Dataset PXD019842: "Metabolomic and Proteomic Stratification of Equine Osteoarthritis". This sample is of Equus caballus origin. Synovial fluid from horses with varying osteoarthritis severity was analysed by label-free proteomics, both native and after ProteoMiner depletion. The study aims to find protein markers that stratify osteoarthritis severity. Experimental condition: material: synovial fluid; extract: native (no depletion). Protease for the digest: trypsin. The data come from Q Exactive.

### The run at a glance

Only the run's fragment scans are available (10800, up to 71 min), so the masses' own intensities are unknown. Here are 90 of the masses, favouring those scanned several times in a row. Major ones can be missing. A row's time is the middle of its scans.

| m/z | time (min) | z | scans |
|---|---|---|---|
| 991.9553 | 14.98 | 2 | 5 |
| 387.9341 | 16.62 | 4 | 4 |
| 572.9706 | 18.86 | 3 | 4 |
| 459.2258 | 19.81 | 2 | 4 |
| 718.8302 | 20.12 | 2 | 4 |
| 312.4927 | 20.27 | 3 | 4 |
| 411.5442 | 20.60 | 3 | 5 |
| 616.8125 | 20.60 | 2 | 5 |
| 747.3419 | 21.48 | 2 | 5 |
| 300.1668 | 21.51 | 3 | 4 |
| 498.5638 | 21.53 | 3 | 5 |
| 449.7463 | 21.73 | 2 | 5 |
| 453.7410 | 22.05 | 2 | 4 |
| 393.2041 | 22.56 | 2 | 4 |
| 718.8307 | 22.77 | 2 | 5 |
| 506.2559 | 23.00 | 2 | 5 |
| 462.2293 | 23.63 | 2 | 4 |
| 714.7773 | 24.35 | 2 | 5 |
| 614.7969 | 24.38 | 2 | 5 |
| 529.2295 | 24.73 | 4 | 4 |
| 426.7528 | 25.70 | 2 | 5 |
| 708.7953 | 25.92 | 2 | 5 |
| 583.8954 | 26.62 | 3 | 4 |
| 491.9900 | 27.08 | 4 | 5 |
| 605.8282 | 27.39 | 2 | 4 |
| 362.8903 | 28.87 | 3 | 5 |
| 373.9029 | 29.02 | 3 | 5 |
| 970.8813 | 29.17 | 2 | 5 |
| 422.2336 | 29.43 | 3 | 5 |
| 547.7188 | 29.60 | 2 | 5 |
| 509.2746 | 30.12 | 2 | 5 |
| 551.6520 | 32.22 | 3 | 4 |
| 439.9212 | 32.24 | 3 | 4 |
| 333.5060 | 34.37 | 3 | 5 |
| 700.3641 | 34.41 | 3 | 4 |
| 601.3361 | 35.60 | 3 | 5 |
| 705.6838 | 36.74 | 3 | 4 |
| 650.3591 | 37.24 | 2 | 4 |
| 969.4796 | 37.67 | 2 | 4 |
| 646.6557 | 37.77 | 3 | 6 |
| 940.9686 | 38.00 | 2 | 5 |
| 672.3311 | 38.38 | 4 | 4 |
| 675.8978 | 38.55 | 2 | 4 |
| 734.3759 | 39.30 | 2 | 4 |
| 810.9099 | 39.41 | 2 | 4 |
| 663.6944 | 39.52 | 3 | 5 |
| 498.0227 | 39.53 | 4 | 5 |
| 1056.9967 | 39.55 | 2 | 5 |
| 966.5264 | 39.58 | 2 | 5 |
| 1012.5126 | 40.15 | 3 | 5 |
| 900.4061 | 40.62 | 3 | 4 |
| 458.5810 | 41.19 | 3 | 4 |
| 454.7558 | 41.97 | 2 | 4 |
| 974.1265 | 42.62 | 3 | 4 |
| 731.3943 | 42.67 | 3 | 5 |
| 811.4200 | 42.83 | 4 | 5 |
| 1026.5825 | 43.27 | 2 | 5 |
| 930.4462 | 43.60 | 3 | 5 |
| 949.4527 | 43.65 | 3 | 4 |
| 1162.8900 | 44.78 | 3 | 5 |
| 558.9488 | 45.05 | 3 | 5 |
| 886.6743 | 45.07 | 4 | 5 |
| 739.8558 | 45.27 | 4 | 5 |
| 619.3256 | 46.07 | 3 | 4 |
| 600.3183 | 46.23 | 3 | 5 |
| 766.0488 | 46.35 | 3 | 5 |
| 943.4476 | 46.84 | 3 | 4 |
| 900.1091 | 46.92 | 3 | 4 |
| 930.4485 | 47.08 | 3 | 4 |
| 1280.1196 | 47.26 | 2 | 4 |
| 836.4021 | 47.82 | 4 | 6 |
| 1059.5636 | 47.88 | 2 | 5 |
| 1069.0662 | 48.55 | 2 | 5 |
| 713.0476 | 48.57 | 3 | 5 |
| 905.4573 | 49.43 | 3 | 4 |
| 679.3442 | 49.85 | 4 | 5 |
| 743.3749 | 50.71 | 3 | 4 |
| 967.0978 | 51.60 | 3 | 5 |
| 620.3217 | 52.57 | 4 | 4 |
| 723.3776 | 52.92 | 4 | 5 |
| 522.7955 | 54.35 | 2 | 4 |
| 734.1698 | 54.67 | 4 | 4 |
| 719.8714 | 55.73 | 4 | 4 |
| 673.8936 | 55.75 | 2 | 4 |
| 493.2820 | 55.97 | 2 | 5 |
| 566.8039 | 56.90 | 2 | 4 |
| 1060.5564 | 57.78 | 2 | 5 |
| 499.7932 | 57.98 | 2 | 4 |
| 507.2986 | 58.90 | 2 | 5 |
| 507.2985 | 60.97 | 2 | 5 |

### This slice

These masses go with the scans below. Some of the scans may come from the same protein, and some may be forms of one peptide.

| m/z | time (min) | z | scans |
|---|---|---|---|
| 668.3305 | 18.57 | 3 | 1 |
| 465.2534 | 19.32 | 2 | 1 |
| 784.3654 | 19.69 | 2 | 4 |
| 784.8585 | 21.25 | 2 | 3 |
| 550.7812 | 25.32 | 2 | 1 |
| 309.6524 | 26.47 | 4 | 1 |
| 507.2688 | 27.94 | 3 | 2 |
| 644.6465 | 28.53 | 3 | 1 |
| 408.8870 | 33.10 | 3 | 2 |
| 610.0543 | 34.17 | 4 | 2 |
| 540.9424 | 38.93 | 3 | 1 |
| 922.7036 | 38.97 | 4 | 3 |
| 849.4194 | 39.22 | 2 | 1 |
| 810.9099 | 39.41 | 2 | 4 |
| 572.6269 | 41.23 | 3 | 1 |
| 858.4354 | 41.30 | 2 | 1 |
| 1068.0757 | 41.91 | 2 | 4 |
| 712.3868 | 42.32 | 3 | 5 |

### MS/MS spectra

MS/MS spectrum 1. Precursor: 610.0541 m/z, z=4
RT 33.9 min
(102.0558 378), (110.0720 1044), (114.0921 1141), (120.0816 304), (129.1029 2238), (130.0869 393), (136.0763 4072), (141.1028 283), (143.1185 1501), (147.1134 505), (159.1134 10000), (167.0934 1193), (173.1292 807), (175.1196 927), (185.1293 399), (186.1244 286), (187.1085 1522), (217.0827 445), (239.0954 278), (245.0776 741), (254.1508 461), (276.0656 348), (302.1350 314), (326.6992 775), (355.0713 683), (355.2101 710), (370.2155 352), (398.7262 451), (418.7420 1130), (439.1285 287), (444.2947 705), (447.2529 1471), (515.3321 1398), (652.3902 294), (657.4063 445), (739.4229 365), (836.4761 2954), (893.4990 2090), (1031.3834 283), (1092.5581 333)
Annotation: no assignments
Peptide call: no peptide assigned

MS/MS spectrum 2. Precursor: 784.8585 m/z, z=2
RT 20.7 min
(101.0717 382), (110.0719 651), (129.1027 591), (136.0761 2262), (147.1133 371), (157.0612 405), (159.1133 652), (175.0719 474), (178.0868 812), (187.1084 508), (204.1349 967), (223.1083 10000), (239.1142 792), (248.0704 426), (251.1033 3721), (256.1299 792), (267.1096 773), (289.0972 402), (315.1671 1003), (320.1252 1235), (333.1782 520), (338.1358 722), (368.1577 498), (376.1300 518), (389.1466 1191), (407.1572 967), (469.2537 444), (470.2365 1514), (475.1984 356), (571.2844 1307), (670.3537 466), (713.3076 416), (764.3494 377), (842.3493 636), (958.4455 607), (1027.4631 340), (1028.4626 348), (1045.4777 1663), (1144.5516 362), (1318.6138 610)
Annotation: 101.0717 is imm. Q, 110.0719 is imm. H, 129.1027 is y1-H2O, 136.0761 is imm. Y, 147.1133 is y1, 157.0612 is internal SS-H2O, 175.0719 is internal SS, 187.1084 is y2-NH3, 204.1349 is y2, 223.1083 is a2, 239.1142 is internal TH, 248.0704 is internal SC[Carbamidomethyl], 251.1033 is b2, 267.1096 is internal HQ[Deamidated], 289.0972 is internal C[Carbamidomethyl]Q, 315.1671 is y3-H2O, 320.1252 is b3-H2O, 333.1782 is y3, 338.1358 is b3, 368.1577 is internal THQ[Deamidated], 376.1300 is internal SC[Carbamidomethyl]Q, 407.1572 is b4-H2O, 470.2365 is y4, 475.1984 is internal VSC[Carbamidomethyl]Q, 571.2844 is y5, 670.3537 is y6, 958.4455 is y8, 1027.4631 is y9-H2O, 1028.4626 is y9-H2O M+1, 1045.4777 is y9, 1144.5516 is y10, 1318.6138 is y12
Peptide call: SYSSVSC[Carbamidomethyl]QVTHQ[Deamidated]GK
Estimated confidence: 99%
Next best: -

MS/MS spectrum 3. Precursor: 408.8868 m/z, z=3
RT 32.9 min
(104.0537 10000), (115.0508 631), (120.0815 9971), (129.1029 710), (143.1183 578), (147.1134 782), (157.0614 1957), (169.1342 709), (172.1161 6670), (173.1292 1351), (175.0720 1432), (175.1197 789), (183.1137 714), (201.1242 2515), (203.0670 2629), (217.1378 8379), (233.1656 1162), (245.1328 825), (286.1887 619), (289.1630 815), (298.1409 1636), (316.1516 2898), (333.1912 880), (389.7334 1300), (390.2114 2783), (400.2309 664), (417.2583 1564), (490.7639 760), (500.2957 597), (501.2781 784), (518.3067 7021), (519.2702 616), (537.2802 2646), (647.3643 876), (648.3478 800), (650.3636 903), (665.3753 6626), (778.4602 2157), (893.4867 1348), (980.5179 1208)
Annotation: 104.0537 is imm. M, 120.0815 is imm. F, 129.1029 is y1-H2O, 147.1134 is y1, 173.1292 is internal LS-CO, 175.0720 is internal SD-CO, 183.1137 is internal LS-H2O, 201.1242 is internal LS, 203.0670 is internal SD, 217.1378 is a2, 245.1328 is b2, 286.1887 is y2-NH3, 298.1409 is internal LSD-H2O, 316.1516 is internal LSD, 333.1912 is y5^2, 389.7334 is y6^2, 400.2309 is y3-NH3, 417.2583 is y3, 490.7639 is y8^2, 500.2957 is y4-H2O, 501.2781 is y4-NH3, 518.3067 is y4, 519.2702 is internal FTNR, 647.3643 is y5-H2O, 648.3478 is y5-NH3, 665.3753 is y5, 778.4602 is y6, 893.4867 is y7, 980.5179 is y8
Peptide call: MLSDLFTNRK
Estimated confidence: 99%
Next best: -

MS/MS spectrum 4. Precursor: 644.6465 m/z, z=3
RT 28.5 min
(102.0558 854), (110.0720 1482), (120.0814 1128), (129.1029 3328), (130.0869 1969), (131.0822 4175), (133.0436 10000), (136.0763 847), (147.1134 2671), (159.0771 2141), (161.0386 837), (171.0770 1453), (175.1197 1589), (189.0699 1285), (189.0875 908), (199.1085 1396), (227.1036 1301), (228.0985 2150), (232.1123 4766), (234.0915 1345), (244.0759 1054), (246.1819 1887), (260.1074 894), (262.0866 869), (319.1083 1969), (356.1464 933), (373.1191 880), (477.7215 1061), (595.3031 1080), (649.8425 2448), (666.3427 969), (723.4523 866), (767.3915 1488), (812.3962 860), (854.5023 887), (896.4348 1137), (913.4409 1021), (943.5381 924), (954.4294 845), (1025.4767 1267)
Annotation: 102.0558 is imm. E, 110.0720 is imm. H, 129.1029 is y1-H2O, 130.0869 is y1-NH3, 131.0822 is a2, 133.0436 is imm. C(cam), 136.0763 is imm. Y, 147.1134 is y1, 159.0771 is b2, 246.1819 is y2, 319.1083 is b3, 356.1464 is internal PEE, 649.8425 is y12^2, 723.4523 is y7, 943.5381 is y9
Peptide call: SAC[Carbamidomethyl]VDTPEEGYHAVAVVK
Estimated confidence: 90%
Next best: -

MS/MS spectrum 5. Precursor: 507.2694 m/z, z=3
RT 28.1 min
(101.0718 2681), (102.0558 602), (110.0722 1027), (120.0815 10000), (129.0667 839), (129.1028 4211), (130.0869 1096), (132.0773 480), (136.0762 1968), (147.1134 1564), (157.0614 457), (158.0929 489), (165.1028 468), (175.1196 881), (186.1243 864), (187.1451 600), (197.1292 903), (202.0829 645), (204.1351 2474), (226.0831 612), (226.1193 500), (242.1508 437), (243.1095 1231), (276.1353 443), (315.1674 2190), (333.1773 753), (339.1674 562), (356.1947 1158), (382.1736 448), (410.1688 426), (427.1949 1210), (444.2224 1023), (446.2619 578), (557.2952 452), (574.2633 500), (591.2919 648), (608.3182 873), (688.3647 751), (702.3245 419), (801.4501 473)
Annotation: 101.0718 is imm. Q, 120.0815 is imm. F, 129.1028 is y1-H2O, 130.0869 is y1-NH3, 147.1134 is y1, 186.1243 is y2-H2O, 202.0829 is internal NS, 204.1351 is y2, 226.1193 is b2-NH3, 242.1508 is internal QL, 243.1095 is internal NQ, 276.1353 is internal FQ, 315.1674 is y3-H2O, 333.1773 is y3, 356.1947 is internal QLN, 427.1949 is b4-NH3, 444.2224 is b4, 446.2619 is y4, 557.2952 is y5-NH3, 574.2633 is b5-NH3, 591.2919 is b5, 688.3647 is y6, 702.3245 is b6-NH3, 801.4501 is y7
Peptide call: KNSNFQLNQLQ[Deamidated]GK
Estimated confidence: 99%
Next best: -

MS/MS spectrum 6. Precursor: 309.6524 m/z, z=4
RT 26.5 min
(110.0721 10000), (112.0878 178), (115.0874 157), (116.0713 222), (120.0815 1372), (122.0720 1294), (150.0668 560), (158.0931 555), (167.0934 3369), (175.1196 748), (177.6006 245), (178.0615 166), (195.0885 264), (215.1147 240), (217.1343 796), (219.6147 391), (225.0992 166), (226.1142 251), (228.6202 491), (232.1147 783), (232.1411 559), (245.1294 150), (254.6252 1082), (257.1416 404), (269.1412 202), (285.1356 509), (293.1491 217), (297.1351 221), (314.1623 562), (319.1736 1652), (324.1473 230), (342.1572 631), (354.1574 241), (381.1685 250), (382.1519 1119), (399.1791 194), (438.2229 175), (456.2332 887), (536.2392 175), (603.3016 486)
Annotation: 110.0721 is imm. H, 112.0878 is imm. R-NH3, 120.0815 is imm. F, 158.0931 is y1-NH3, 167.0934 is a1, 175.1196 is y1, 195.0885 is b1, 215.1147 is y2-NH3, 217.1343 is internal PF-CO, 219.6147 is y4-H2O^2, 225.0992 is internal HS, 228.6202 is y4^2, 232.1411 is y2, 245.1294 is internal PF, 257.1416 is internal FH-CO, 285.1356 is internal FH, 293.1491 is y5-H2O^2, 314.1623 is a2, 319.1736 is y3, 324.1473 is b2-H2O, 342.1572 is b2, 381.1685 is b3-H2O, 399.1791 is b3, 438.2229 is y4-H2O, 456.2332 is y4, 536.2392 is b4, 603.3016 is y5
Peptide call: [Carbamidomethyl]-HFGHPFHSGR
Estimated confidence: 65%
Next best: H[Carbamidomethyl]FGHPFHSGR - 25%

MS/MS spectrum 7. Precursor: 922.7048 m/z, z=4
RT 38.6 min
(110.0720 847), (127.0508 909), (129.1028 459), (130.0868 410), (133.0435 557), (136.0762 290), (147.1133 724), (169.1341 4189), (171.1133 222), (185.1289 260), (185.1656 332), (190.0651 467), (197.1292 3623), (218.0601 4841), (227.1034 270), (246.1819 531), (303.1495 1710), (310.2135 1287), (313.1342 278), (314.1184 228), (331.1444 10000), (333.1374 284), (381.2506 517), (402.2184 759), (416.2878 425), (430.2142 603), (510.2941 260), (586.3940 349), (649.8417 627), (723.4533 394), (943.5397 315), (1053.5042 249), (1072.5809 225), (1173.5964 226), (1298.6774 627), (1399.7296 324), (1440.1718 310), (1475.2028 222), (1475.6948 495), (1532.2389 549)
Relative to scan 4, this peptide measures about 1755.87 Da heavier. Recurring here: that scan's y1, y2, y7, y9 and y12^2.
Annotation: 110.0720 is imm. H, 129.1028 is y1-H2O, 130.0868 is y1-NH3, 133.0435 is a1, 136.0762 is imm. Y, 147.1133 is y1, 169.1341 is internal VP-CO, 171.1133 is internal GL, 185.1289 is internal LA, 190.0651 is a2, 197.1292 is internal VP, 218.0601 is b2, 227.1034 is internal PE, 246.1819 is y2, 303.1495 is a3, 310.2135 is internal LVP, 313.1342 is b3-H2O, 331.1444 is b3, 381.2506 is internal PVLA, 402.2184 is a4, 416.2878 is y4, 430.2142 is b4, 510.2941 is internal PVLAE, 586.3940 is y6, 649.8417 is y12^2, 723.4533 is y7, 943.5397 is y9, 1072.5809 is y10, 1298.6774 is y12, 1399.7296 is y13, 1475.2028 is y27^2, 1475.6948 is y27^2 M+1
Peptide call: C[Carbamidomethyl]GLVPVLAENYETRPGSAC[Carbamidomethyl]VDTPEEGYHAVAVVK
Estimated confidence: 90%
Next best: -

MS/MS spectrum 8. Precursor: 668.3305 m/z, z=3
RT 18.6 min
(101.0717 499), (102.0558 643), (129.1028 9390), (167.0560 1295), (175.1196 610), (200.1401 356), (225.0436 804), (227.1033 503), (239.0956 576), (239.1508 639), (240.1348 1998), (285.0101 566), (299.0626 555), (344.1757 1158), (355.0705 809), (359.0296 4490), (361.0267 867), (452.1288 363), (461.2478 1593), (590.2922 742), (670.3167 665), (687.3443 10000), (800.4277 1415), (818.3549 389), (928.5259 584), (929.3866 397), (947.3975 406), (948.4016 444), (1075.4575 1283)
Annotation: 101.0717 is imm. Q, 102.0558 is imm. E, 175.1196 is y1, 200.1401 is b2, 227.1033 is internal PE, 344.1757 is y6^2, 461.2478 is y4, 590.2922 is y5, 670.3167 is y6-NH3, 687.3443 is y6, 800.4277 is y7, 818.3549 is b8, 928.5259 is y8, 929.3866 is b9-H2O, 947.3975 is b9, 948.4016 is b9 M+1, 1075.4575 is b10
Peptide call: KATEDEGSEQKIPEATNR
Estimated confidence: 99%
Next best: -

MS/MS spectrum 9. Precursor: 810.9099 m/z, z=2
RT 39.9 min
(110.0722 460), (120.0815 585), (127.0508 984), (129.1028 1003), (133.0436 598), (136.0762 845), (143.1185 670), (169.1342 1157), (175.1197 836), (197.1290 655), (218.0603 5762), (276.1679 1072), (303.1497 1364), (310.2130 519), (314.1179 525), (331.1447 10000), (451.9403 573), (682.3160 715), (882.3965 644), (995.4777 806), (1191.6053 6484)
Annotation: 133.0436 is a1, 136.0762 is imm. Y, 169.1342 is internal VP-CO, 175.1197 is y1, 197.1290 is internal VP, 218.0603 is b2, 276.1679 is y2, 303.1497 is a3, 310.2130 is internal LVP, 331.1447 is b3, 682.3160 is y5, 882.3965 is y7, 995.4777 is y8, 1191.6053 is y10
Peptide call: C[Carbamidomethyl]GLVPVLAENYETR
Estimated confidence: 99%
Next best: -

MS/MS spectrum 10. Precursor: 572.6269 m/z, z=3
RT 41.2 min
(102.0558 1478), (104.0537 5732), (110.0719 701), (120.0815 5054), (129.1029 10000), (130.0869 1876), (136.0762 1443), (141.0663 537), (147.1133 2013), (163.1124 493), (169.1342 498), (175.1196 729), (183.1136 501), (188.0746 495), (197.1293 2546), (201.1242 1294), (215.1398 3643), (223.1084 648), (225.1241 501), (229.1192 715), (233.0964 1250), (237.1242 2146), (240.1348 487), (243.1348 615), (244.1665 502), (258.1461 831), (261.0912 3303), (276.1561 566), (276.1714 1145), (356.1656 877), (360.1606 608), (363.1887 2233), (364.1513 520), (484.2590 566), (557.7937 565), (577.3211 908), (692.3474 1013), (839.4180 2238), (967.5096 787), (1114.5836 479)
Annotation: 102.0558 is a1, 104.0537 is imm. M, 120.0815 is imm. F, 129.1029 is y1-H2O, 130.0869 is y1-NH3, 147.1133 is y1, 183.1136 is internal IS-H2O, 201.1242 is internal IS, 215.1398 is a2, 225.1241 is b2-H2O, 229.1192 is internal EV, 233.0964 is internal ME-CO, 243.1348 is b2, 258.1461 is y2-H2O, 261.0912 is internal ME, 276.1561 is y2, 276.1714 is internal FK, 356.1656 is b3-H2O, 360.1606 is internal MEV, 363.1887 is y3, 364.1513 is internal FDT, 484.2590 is y8^2, 557.7937 is y9^2, 577.3211 is y5, 692.3474 is y6, 839.4180 is y7, 967.5096 is y8, 1114.5836 is y9
Peptide call: ELMEVFKFDTISEK
Estimated confidence: 99%
Next best: -

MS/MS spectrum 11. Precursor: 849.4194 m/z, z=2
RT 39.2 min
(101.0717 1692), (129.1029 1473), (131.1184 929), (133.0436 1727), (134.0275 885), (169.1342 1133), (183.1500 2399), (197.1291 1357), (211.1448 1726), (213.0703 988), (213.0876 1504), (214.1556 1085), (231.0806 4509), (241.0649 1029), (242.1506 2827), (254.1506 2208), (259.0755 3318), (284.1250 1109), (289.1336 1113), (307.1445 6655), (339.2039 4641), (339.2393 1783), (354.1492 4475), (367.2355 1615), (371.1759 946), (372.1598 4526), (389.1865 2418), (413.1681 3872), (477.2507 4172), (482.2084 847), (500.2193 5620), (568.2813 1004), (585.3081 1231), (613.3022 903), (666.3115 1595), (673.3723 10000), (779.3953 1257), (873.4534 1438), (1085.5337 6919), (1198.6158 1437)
Annotation: no assignments
Peptide call: not identified

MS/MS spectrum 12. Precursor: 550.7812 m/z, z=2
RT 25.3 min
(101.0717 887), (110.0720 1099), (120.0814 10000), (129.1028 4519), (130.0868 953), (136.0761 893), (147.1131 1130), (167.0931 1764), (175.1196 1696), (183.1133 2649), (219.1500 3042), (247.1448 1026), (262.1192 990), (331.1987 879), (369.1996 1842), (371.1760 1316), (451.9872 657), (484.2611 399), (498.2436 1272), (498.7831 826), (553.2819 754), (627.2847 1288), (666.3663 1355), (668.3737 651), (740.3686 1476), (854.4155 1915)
Annotation: 110.0720 is imm. H, 120.0814 is imm. F, 175.1196 is y1, 219.1500 is a2, 247.1448 is b2, 262.1192 is internal FN, 369.1996 is y2, 498.2436 is y3, 627.2847 is y4, 740.3686 is y5, 854.4155 is y6
Peptide call: VFNLEEH[Carbamidomethyl]R
Estimated confidence: 75%
Next best: -

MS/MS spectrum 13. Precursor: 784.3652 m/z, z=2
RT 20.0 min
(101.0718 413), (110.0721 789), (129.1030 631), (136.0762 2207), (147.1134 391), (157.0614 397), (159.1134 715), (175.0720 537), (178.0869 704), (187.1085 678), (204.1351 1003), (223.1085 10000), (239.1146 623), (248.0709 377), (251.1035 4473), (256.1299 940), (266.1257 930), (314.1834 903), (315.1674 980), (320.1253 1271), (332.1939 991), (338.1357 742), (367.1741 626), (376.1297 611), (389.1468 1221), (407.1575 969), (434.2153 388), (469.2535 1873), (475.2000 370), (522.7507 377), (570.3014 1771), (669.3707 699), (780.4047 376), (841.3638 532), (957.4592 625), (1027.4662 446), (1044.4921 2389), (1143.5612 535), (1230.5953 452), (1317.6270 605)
Compared with scan 2, the neutral mass is about 0.99 Da lighter. Shared peaks include that scan's b2, b3, y1 and y2. Shifted by that mass: scan 2's y3 to 332.1939, y4 to 469.2535, y5 to 570.3014, y6 to 669.3707, y8 to 957.4592.
Annotation: 101.0718 is imm. Q, 110.0721 is imm. H, 129.1030 is y1-H2O, 136.0762 is imm. Y, 147.1134 is y1, 157.0614 is internal SS-H2O, 175.0720 is internal SS, 187.1085 is y2-NH3, 204.1351 is y2, 223.1085 is a2, 239.1146 is internal TH, 248.0709 is internal SC[Carbamidomethyl], 251.1035 is b2, 266.1257 is internal HQ, 314.1834 is y3-H2O, 315.1674 is y3-NH3, 320.1253 is b3-H2O, 332.1939 is y3, 338.1357 is b3, 367.1741 is internal THQ, 376.1297 is internal SC[Carbamidomethyl]Q, 407.1575 is b4-H2O, 469.2535 is y4, 475.2000 is internal VSC[Carbamidomethyl]Q, 522.7507 is y9^2, 570.3014 is y5, 669.3707 is y6, 780.4047 is y7-NH3, 957.4592 is y8, 1027.4662 is y9-NH3, 1044.4921 is y9, 1143.5612 is y10, 1230.5953 is y11, 1317.6270 is y12
Peptide call: SYSSVSC[Carbamidomethyl]QVTHQGK
Estimated confidence: 99%
Next best: -

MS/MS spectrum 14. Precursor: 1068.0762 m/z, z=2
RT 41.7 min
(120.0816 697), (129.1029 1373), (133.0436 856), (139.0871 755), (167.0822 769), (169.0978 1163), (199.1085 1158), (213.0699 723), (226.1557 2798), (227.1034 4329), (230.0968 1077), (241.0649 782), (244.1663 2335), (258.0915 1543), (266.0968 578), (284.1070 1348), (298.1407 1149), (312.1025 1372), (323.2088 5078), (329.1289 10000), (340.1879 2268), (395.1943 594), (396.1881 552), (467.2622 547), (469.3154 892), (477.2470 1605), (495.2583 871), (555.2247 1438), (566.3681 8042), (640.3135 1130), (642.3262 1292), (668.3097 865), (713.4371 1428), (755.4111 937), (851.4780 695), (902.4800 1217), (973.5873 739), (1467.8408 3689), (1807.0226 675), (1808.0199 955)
Annotation: 120.0816 is imm. F, 129.1029 is y1-H2O, 133.0436 is a1, 169.0978 is internal PA, 199.1085 is internal PE-CO, 226.1557 is y2-H2O, 227.1034 is internal PE, 230.0968 is a2, 244.1663 is y2, 258.0915 is b2, 298.1407 is internal APE, 323.2088 is internal PPK, 329.1289 is b3, 340.1879 is internal PEL, 395.1943 is internal PAPE, 396.1881 is internal PGGPS, 469.3154 is y4, 495.2583 is internal PGGPSV, 555.2247 is b5, 566.3681 is y5, 640.3135 is a6, 668.3097 is b6, 713.4371 is y6, 973.5873 is y8, 1467.8408 is y14, 1807.0226 is y17, 1808.0199 is y17 M+1
Peptide call: C[Carbamidomethyl]PAPELPGGPSVFIFPPKPK
Estimated confidence: 90%
Next best: -

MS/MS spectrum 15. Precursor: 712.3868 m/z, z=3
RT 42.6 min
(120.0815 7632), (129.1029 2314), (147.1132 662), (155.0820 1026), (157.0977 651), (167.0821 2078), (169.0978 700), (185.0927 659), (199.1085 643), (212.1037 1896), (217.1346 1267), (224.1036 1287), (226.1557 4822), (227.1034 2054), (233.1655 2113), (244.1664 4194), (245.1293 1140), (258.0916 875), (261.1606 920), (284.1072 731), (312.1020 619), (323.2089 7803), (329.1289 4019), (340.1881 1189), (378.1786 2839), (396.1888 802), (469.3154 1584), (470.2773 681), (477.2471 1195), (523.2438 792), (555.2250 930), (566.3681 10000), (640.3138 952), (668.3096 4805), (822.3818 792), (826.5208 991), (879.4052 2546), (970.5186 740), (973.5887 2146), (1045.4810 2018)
Same neutral mass as scan 14, at another charge. Recurring here: that scan's b2, b3, b5, b6, y2, y4, y5 and y8.
Annotation: 120.0815 is imm. F, 129.1029 is y1-H2O, 147.1132 is y1, 155.0820 is internal PG, 157.0977 is internal PS-CO, 167.0821 is internal PS-H2O, 169.0978 is internal PA, 185.0927 is internal PS, 199.1085 is internal PE-CO, 212.1037 is internal PGG, 217.1346 is internal FP-CO, 226.1557 is y2-H2O, 227.1034 is internal PE, 233.1655 is internal FI-CO, 244.1664 is y2, 245.1293 is internal FP, 258.0916 is b2, 261.1606 is internal FI, 323.2089 is internal PPK, 329.1289 is b3, 340.1881 is internal PEL, 396.1888 is internal PGGPS, 469.3154 is y4, 470.2773 is internal FPPK, 555.2250 is b5, 566.3681 is y5, 640.3138 is a6, 668.3096 is b6, 822.3818 is b8, 826.5208 is y7, 879.4052 is b9, 973.5887 is y8, 1045.4810 is b11-H2O
Peptide call: C[Carbamidomethyl]PAPELPGGPSVFIFPPKPK
Estimated confidence: 99%
Next best: -

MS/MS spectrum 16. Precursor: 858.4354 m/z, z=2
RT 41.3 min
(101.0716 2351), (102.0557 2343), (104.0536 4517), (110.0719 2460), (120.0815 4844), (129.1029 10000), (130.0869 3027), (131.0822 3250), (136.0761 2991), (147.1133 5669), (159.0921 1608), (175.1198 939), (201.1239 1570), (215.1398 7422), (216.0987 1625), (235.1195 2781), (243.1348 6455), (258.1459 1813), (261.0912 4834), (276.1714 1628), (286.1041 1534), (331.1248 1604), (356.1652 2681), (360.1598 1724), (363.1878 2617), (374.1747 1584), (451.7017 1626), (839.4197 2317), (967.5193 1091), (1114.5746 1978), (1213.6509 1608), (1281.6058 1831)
The same neutral mass as scan 10, in a different charge state and at about the same time. Shared peaks include that scan's b2, y1, y3, y7, y8 and y9.
Annotation: 102.0557 is a1, 104.0536 is imm. M, 120.0815 is imm. F, 129.1029 is y1-H2O, 130.0869 is y1-NH3, 147.1133 is y1, 201.1239 is internal IS, 215.1398 is a2, 243.1348 is b2, 258.1459 is y2-H2O, 261.0912 is internal ME, 276.1714 is internal FK, 356.1652 is b3-H2O, 360.1598 is internal MEV, 363.1878 is y3, 374.1747 is b3, 839.4197 is y7, 967.5193 is y8, 1114.5746 is y9, 1213.6509 is y10
Peptide call: ELMEVFKFDTISEK
Estimated confidence: 99%
Next best: -

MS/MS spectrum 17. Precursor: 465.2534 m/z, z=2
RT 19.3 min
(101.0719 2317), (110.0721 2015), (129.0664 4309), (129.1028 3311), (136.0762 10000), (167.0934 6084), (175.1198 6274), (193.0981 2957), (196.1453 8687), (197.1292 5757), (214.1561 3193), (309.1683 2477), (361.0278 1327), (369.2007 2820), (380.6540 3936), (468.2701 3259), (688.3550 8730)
Annotation: 101.0719 is a1, 110.0721 is imm. H, 136.0762 is imm. Y, 175.1198 is y1, 214.1561 is a2, 369.2007 is y2, 468.2701 is y3, 688.3550 is y5
Peptide call: QIGYVH[Carbamidomethyl]R
Estimated confidence: 90%
Next best: -

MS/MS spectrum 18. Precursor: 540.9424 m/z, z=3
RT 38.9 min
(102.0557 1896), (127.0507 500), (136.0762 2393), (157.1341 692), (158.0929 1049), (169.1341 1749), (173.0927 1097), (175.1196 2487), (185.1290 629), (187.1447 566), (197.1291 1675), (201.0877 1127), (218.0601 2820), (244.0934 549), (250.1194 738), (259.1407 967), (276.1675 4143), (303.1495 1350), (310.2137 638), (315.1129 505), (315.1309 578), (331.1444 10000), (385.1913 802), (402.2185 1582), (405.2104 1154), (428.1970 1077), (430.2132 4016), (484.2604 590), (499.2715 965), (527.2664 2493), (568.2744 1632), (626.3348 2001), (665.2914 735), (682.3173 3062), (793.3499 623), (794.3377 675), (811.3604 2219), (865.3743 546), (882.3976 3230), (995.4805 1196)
Same neutral mass as scan 9, in a different charge state. Recurring here: scan 9's b2, b3, y1, y2, y5, y7 and y8.
Annotation: 102.0557 is imm. E, 136.0762 is imm. Y, 157.1341 is internal LA-CO, 158.0929 is y1-NH3, 169.1341 is internal VP-CO, 173.0927 is internal AE-CO, 175.1196 is y1, 185.1290 is internal LA, 197.1291 is internal VP, 201.0877 is internal AE, 218.0601 is b2, 244.0934 is internal EN, 259.1407 is y2-NH3, 276.1675 is y2, 303.1495 is a3, 310.2137 is internal LVP, 315.1309 is internal AEN, 331.1444 is b3, 402.2185 is a4, 405.2104 is y3, 430.2132 is b4, 499.2715 is a5, 527.2664 is b5, 568.2744 is y4, 626.3348 is b6, 665.2914 is y5-NH3, 682.3173 is y5, 793.3499 is y6-H2O, 794.3377 is y6-NH3, 811.3604 is y6, 865.3743 is y7-NH3, 882.3976 is y7, 995.4805 is y8
Peptide call: C[Carbamidomethyl]GLVPVLAENYETR
Estimated confidence: 99%
Next best: -

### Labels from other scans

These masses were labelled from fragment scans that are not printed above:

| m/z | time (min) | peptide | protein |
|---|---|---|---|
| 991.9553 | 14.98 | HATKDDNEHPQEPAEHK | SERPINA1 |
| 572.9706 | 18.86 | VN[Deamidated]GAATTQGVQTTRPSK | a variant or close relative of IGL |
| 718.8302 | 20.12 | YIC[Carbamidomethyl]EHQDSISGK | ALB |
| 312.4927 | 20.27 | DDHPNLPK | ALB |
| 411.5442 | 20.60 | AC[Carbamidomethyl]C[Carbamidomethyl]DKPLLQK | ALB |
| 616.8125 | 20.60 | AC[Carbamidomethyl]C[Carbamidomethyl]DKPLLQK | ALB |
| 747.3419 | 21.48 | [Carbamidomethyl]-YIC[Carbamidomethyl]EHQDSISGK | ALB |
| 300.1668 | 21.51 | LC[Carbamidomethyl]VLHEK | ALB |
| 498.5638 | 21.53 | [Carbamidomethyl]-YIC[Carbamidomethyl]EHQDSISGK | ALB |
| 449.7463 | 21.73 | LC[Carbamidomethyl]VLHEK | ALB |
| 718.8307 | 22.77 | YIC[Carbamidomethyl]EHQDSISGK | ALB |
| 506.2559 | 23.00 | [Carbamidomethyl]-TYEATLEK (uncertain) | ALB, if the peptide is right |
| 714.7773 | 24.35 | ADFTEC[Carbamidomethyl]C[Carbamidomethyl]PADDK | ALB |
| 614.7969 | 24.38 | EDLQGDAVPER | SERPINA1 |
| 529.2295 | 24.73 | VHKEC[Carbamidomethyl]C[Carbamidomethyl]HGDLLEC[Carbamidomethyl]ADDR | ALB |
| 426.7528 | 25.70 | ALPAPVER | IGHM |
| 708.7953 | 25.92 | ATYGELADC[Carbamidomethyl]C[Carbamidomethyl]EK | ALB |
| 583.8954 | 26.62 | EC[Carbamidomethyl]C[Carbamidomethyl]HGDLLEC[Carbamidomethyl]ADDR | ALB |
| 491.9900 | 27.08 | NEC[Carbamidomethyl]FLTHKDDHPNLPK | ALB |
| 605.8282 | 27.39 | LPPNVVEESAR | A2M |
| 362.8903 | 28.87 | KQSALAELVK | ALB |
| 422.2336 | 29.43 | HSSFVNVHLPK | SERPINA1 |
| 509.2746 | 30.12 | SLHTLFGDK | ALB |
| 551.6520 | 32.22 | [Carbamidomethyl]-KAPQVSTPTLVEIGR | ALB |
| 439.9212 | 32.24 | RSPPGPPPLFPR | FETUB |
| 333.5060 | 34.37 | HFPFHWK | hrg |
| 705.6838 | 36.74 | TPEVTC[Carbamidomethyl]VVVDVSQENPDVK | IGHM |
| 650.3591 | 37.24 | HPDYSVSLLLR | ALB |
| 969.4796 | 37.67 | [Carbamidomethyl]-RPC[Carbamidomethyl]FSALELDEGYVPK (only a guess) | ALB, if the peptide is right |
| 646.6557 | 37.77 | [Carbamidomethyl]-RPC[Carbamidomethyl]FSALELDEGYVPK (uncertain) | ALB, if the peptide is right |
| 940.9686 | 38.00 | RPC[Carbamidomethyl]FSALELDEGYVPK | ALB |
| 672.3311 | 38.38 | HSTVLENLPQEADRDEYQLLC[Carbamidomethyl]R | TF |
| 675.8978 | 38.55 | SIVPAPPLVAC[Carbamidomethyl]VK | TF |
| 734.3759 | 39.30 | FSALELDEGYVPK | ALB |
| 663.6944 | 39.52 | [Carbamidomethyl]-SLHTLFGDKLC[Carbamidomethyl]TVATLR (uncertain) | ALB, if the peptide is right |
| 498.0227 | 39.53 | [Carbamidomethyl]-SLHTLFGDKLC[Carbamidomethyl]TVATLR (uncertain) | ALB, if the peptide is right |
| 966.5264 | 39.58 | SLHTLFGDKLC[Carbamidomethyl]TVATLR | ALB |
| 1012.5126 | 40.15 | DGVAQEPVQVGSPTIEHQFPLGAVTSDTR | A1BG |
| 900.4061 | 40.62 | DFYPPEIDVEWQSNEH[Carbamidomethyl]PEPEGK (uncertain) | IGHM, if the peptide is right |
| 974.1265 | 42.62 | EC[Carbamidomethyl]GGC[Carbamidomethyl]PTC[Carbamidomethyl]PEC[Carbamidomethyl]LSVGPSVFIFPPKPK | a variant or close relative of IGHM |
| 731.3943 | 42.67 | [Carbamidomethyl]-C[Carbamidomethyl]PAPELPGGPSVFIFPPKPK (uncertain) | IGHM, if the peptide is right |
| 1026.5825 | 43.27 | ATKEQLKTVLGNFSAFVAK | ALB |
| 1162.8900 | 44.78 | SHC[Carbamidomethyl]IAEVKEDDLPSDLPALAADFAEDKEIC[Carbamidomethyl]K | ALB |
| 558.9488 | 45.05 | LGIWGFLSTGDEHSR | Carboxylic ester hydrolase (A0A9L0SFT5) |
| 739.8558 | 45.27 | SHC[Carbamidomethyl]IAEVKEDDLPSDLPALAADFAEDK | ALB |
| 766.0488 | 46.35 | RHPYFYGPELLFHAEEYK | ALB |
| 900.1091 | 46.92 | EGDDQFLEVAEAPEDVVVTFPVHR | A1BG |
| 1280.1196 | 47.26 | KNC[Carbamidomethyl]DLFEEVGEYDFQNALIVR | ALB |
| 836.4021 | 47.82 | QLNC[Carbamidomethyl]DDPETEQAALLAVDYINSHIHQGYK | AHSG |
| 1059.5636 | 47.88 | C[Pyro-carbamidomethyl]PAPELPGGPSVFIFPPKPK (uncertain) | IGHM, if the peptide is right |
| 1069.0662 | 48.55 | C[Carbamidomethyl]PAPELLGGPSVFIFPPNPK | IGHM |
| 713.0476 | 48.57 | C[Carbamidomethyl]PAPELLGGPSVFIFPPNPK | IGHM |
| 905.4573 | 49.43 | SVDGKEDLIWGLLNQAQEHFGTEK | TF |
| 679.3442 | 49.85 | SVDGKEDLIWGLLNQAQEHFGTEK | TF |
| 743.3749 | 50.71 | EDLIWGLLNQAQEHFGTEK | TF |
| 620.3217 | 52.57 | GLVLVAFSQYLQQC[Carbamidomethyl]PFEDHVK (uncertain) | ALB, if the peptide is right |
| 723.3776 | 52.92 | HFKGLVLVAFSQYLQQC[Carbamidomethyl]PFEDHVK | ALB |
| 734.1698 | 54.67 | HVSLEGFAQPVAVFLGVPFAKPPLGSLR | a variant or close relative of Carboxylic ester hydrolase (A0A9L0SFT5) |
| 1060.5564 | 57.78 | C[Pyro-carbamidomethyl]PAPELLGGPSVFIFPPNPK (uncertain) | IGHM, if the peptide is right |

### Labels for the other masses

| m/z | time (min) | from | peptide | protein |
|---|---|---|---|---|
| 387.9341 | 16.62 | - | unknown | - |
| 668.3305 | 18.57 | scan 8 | KATEDEGSEQKIPEATNR | SERPINC1 |
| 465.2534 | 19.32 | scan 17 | QIGYVH[Carbamidomethyl]R | hrg |
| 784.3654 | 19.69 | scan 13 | SYSSVSC[Carbamidomethyl]QVTHQGK | IGL |
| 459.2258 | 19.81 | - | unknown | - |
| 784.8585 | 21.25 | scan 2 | SYSSVSC[Carbamidomethyl]QVTHQ[Deamidated]GK | IGL |
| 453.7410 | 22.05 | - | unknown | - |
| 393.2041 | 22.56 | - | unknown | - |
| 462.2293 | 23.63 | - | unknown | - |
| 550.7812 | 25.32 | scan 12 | VFNLEEH[Carbamidomethyl]R (uncertain) | hrg, if the peptide is right |
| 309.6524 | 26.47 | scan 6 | [Carbamidomethyl]-HFGHPFHSGR (site uncertain) | hrg |
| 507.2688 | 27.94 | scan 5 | KNSNFQLNQLQ[Deamidated]GK | TF |
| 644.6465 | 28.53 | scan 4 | SAC[Carbamidomethyl]VDTPEEGYHAVAVVK | TF |
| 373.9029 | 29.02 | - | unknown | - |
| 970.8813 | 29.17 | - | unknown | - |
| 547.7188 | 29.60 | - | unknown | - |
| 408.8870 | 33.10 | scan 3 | MLSDLFTNRK | Carboxylic ester hydrolase (A0A9L0SFT5) |
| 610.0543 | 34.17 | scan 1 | unknown | - |
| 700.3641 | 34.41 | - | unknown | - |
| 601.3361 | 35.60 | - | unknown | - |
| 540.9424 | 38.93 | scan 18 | C[Carbamidomethyl]GLVPVLAENYETR | TF |
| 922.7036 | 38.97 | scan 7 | C[Carbamidomethyl]GLVPVLAENYETRPGSAC[Carbamidomethyl]VDTPEEGYHAVAVVK | a variant or close relative of TF |
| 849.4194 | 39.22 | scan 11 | unknown | - |
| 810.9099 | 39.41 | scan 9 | C[Carbamidomethyl]GLVPVLAENYETR | TF |
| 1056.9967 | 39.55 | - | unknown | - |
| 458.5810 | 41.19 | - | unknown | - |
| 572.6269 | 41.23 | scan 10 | ELMEVFKFDTISEK | SERPINC1 |
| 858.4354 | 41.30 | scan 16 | ELMEVFKFDTISEK | SERPINC1 |
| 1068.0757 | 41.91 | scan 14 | C[Carbamidomethyl]PAPELPGGPSVFIFPPKPK | IGHM |
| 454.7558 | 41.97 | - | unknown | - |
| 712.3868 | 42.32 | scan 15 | C[Carbamidomethyl]PAPELPGGPSVFIFPPKPK | IGHM |
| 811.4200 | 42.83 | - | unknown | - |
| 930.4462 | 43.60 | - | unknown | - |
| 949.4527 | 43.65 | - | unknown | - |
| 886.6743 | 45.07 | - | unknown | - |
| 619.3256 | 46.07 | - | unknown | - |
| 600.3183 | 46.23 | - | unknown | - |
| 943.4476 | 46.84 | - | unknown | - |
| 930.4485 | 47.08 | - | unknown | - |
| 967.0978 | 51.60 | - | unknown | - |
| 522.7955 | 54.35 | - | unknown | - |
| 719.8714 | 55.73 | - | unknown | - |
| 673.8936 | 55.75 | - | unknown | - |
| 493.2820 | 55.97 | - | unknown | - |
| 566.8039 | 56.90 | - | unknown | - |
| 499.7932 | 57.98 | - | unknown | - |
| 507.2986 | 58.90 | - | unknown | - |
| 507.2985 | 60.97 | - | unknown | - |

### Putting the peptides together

- Scans 4, 5, 7, 9 and 18: 4 peptides of Serotransferrin (TF, P27425) or of its close relatives.
- Scans 6 and 17: 2 peptides of Histidine-rich glycoprotein (hrg, A0A915VF08). These scans cover residues 261-270 and 438-444 of its 509 residues. Scan 12 may belong here too.
- Scans 8, 10 and 16: 2 peptides of Antithrombin-III (SERPINC1, A0A9L0S3J2). These scans cover residues 123-140 and 195-208 of its 524 residues.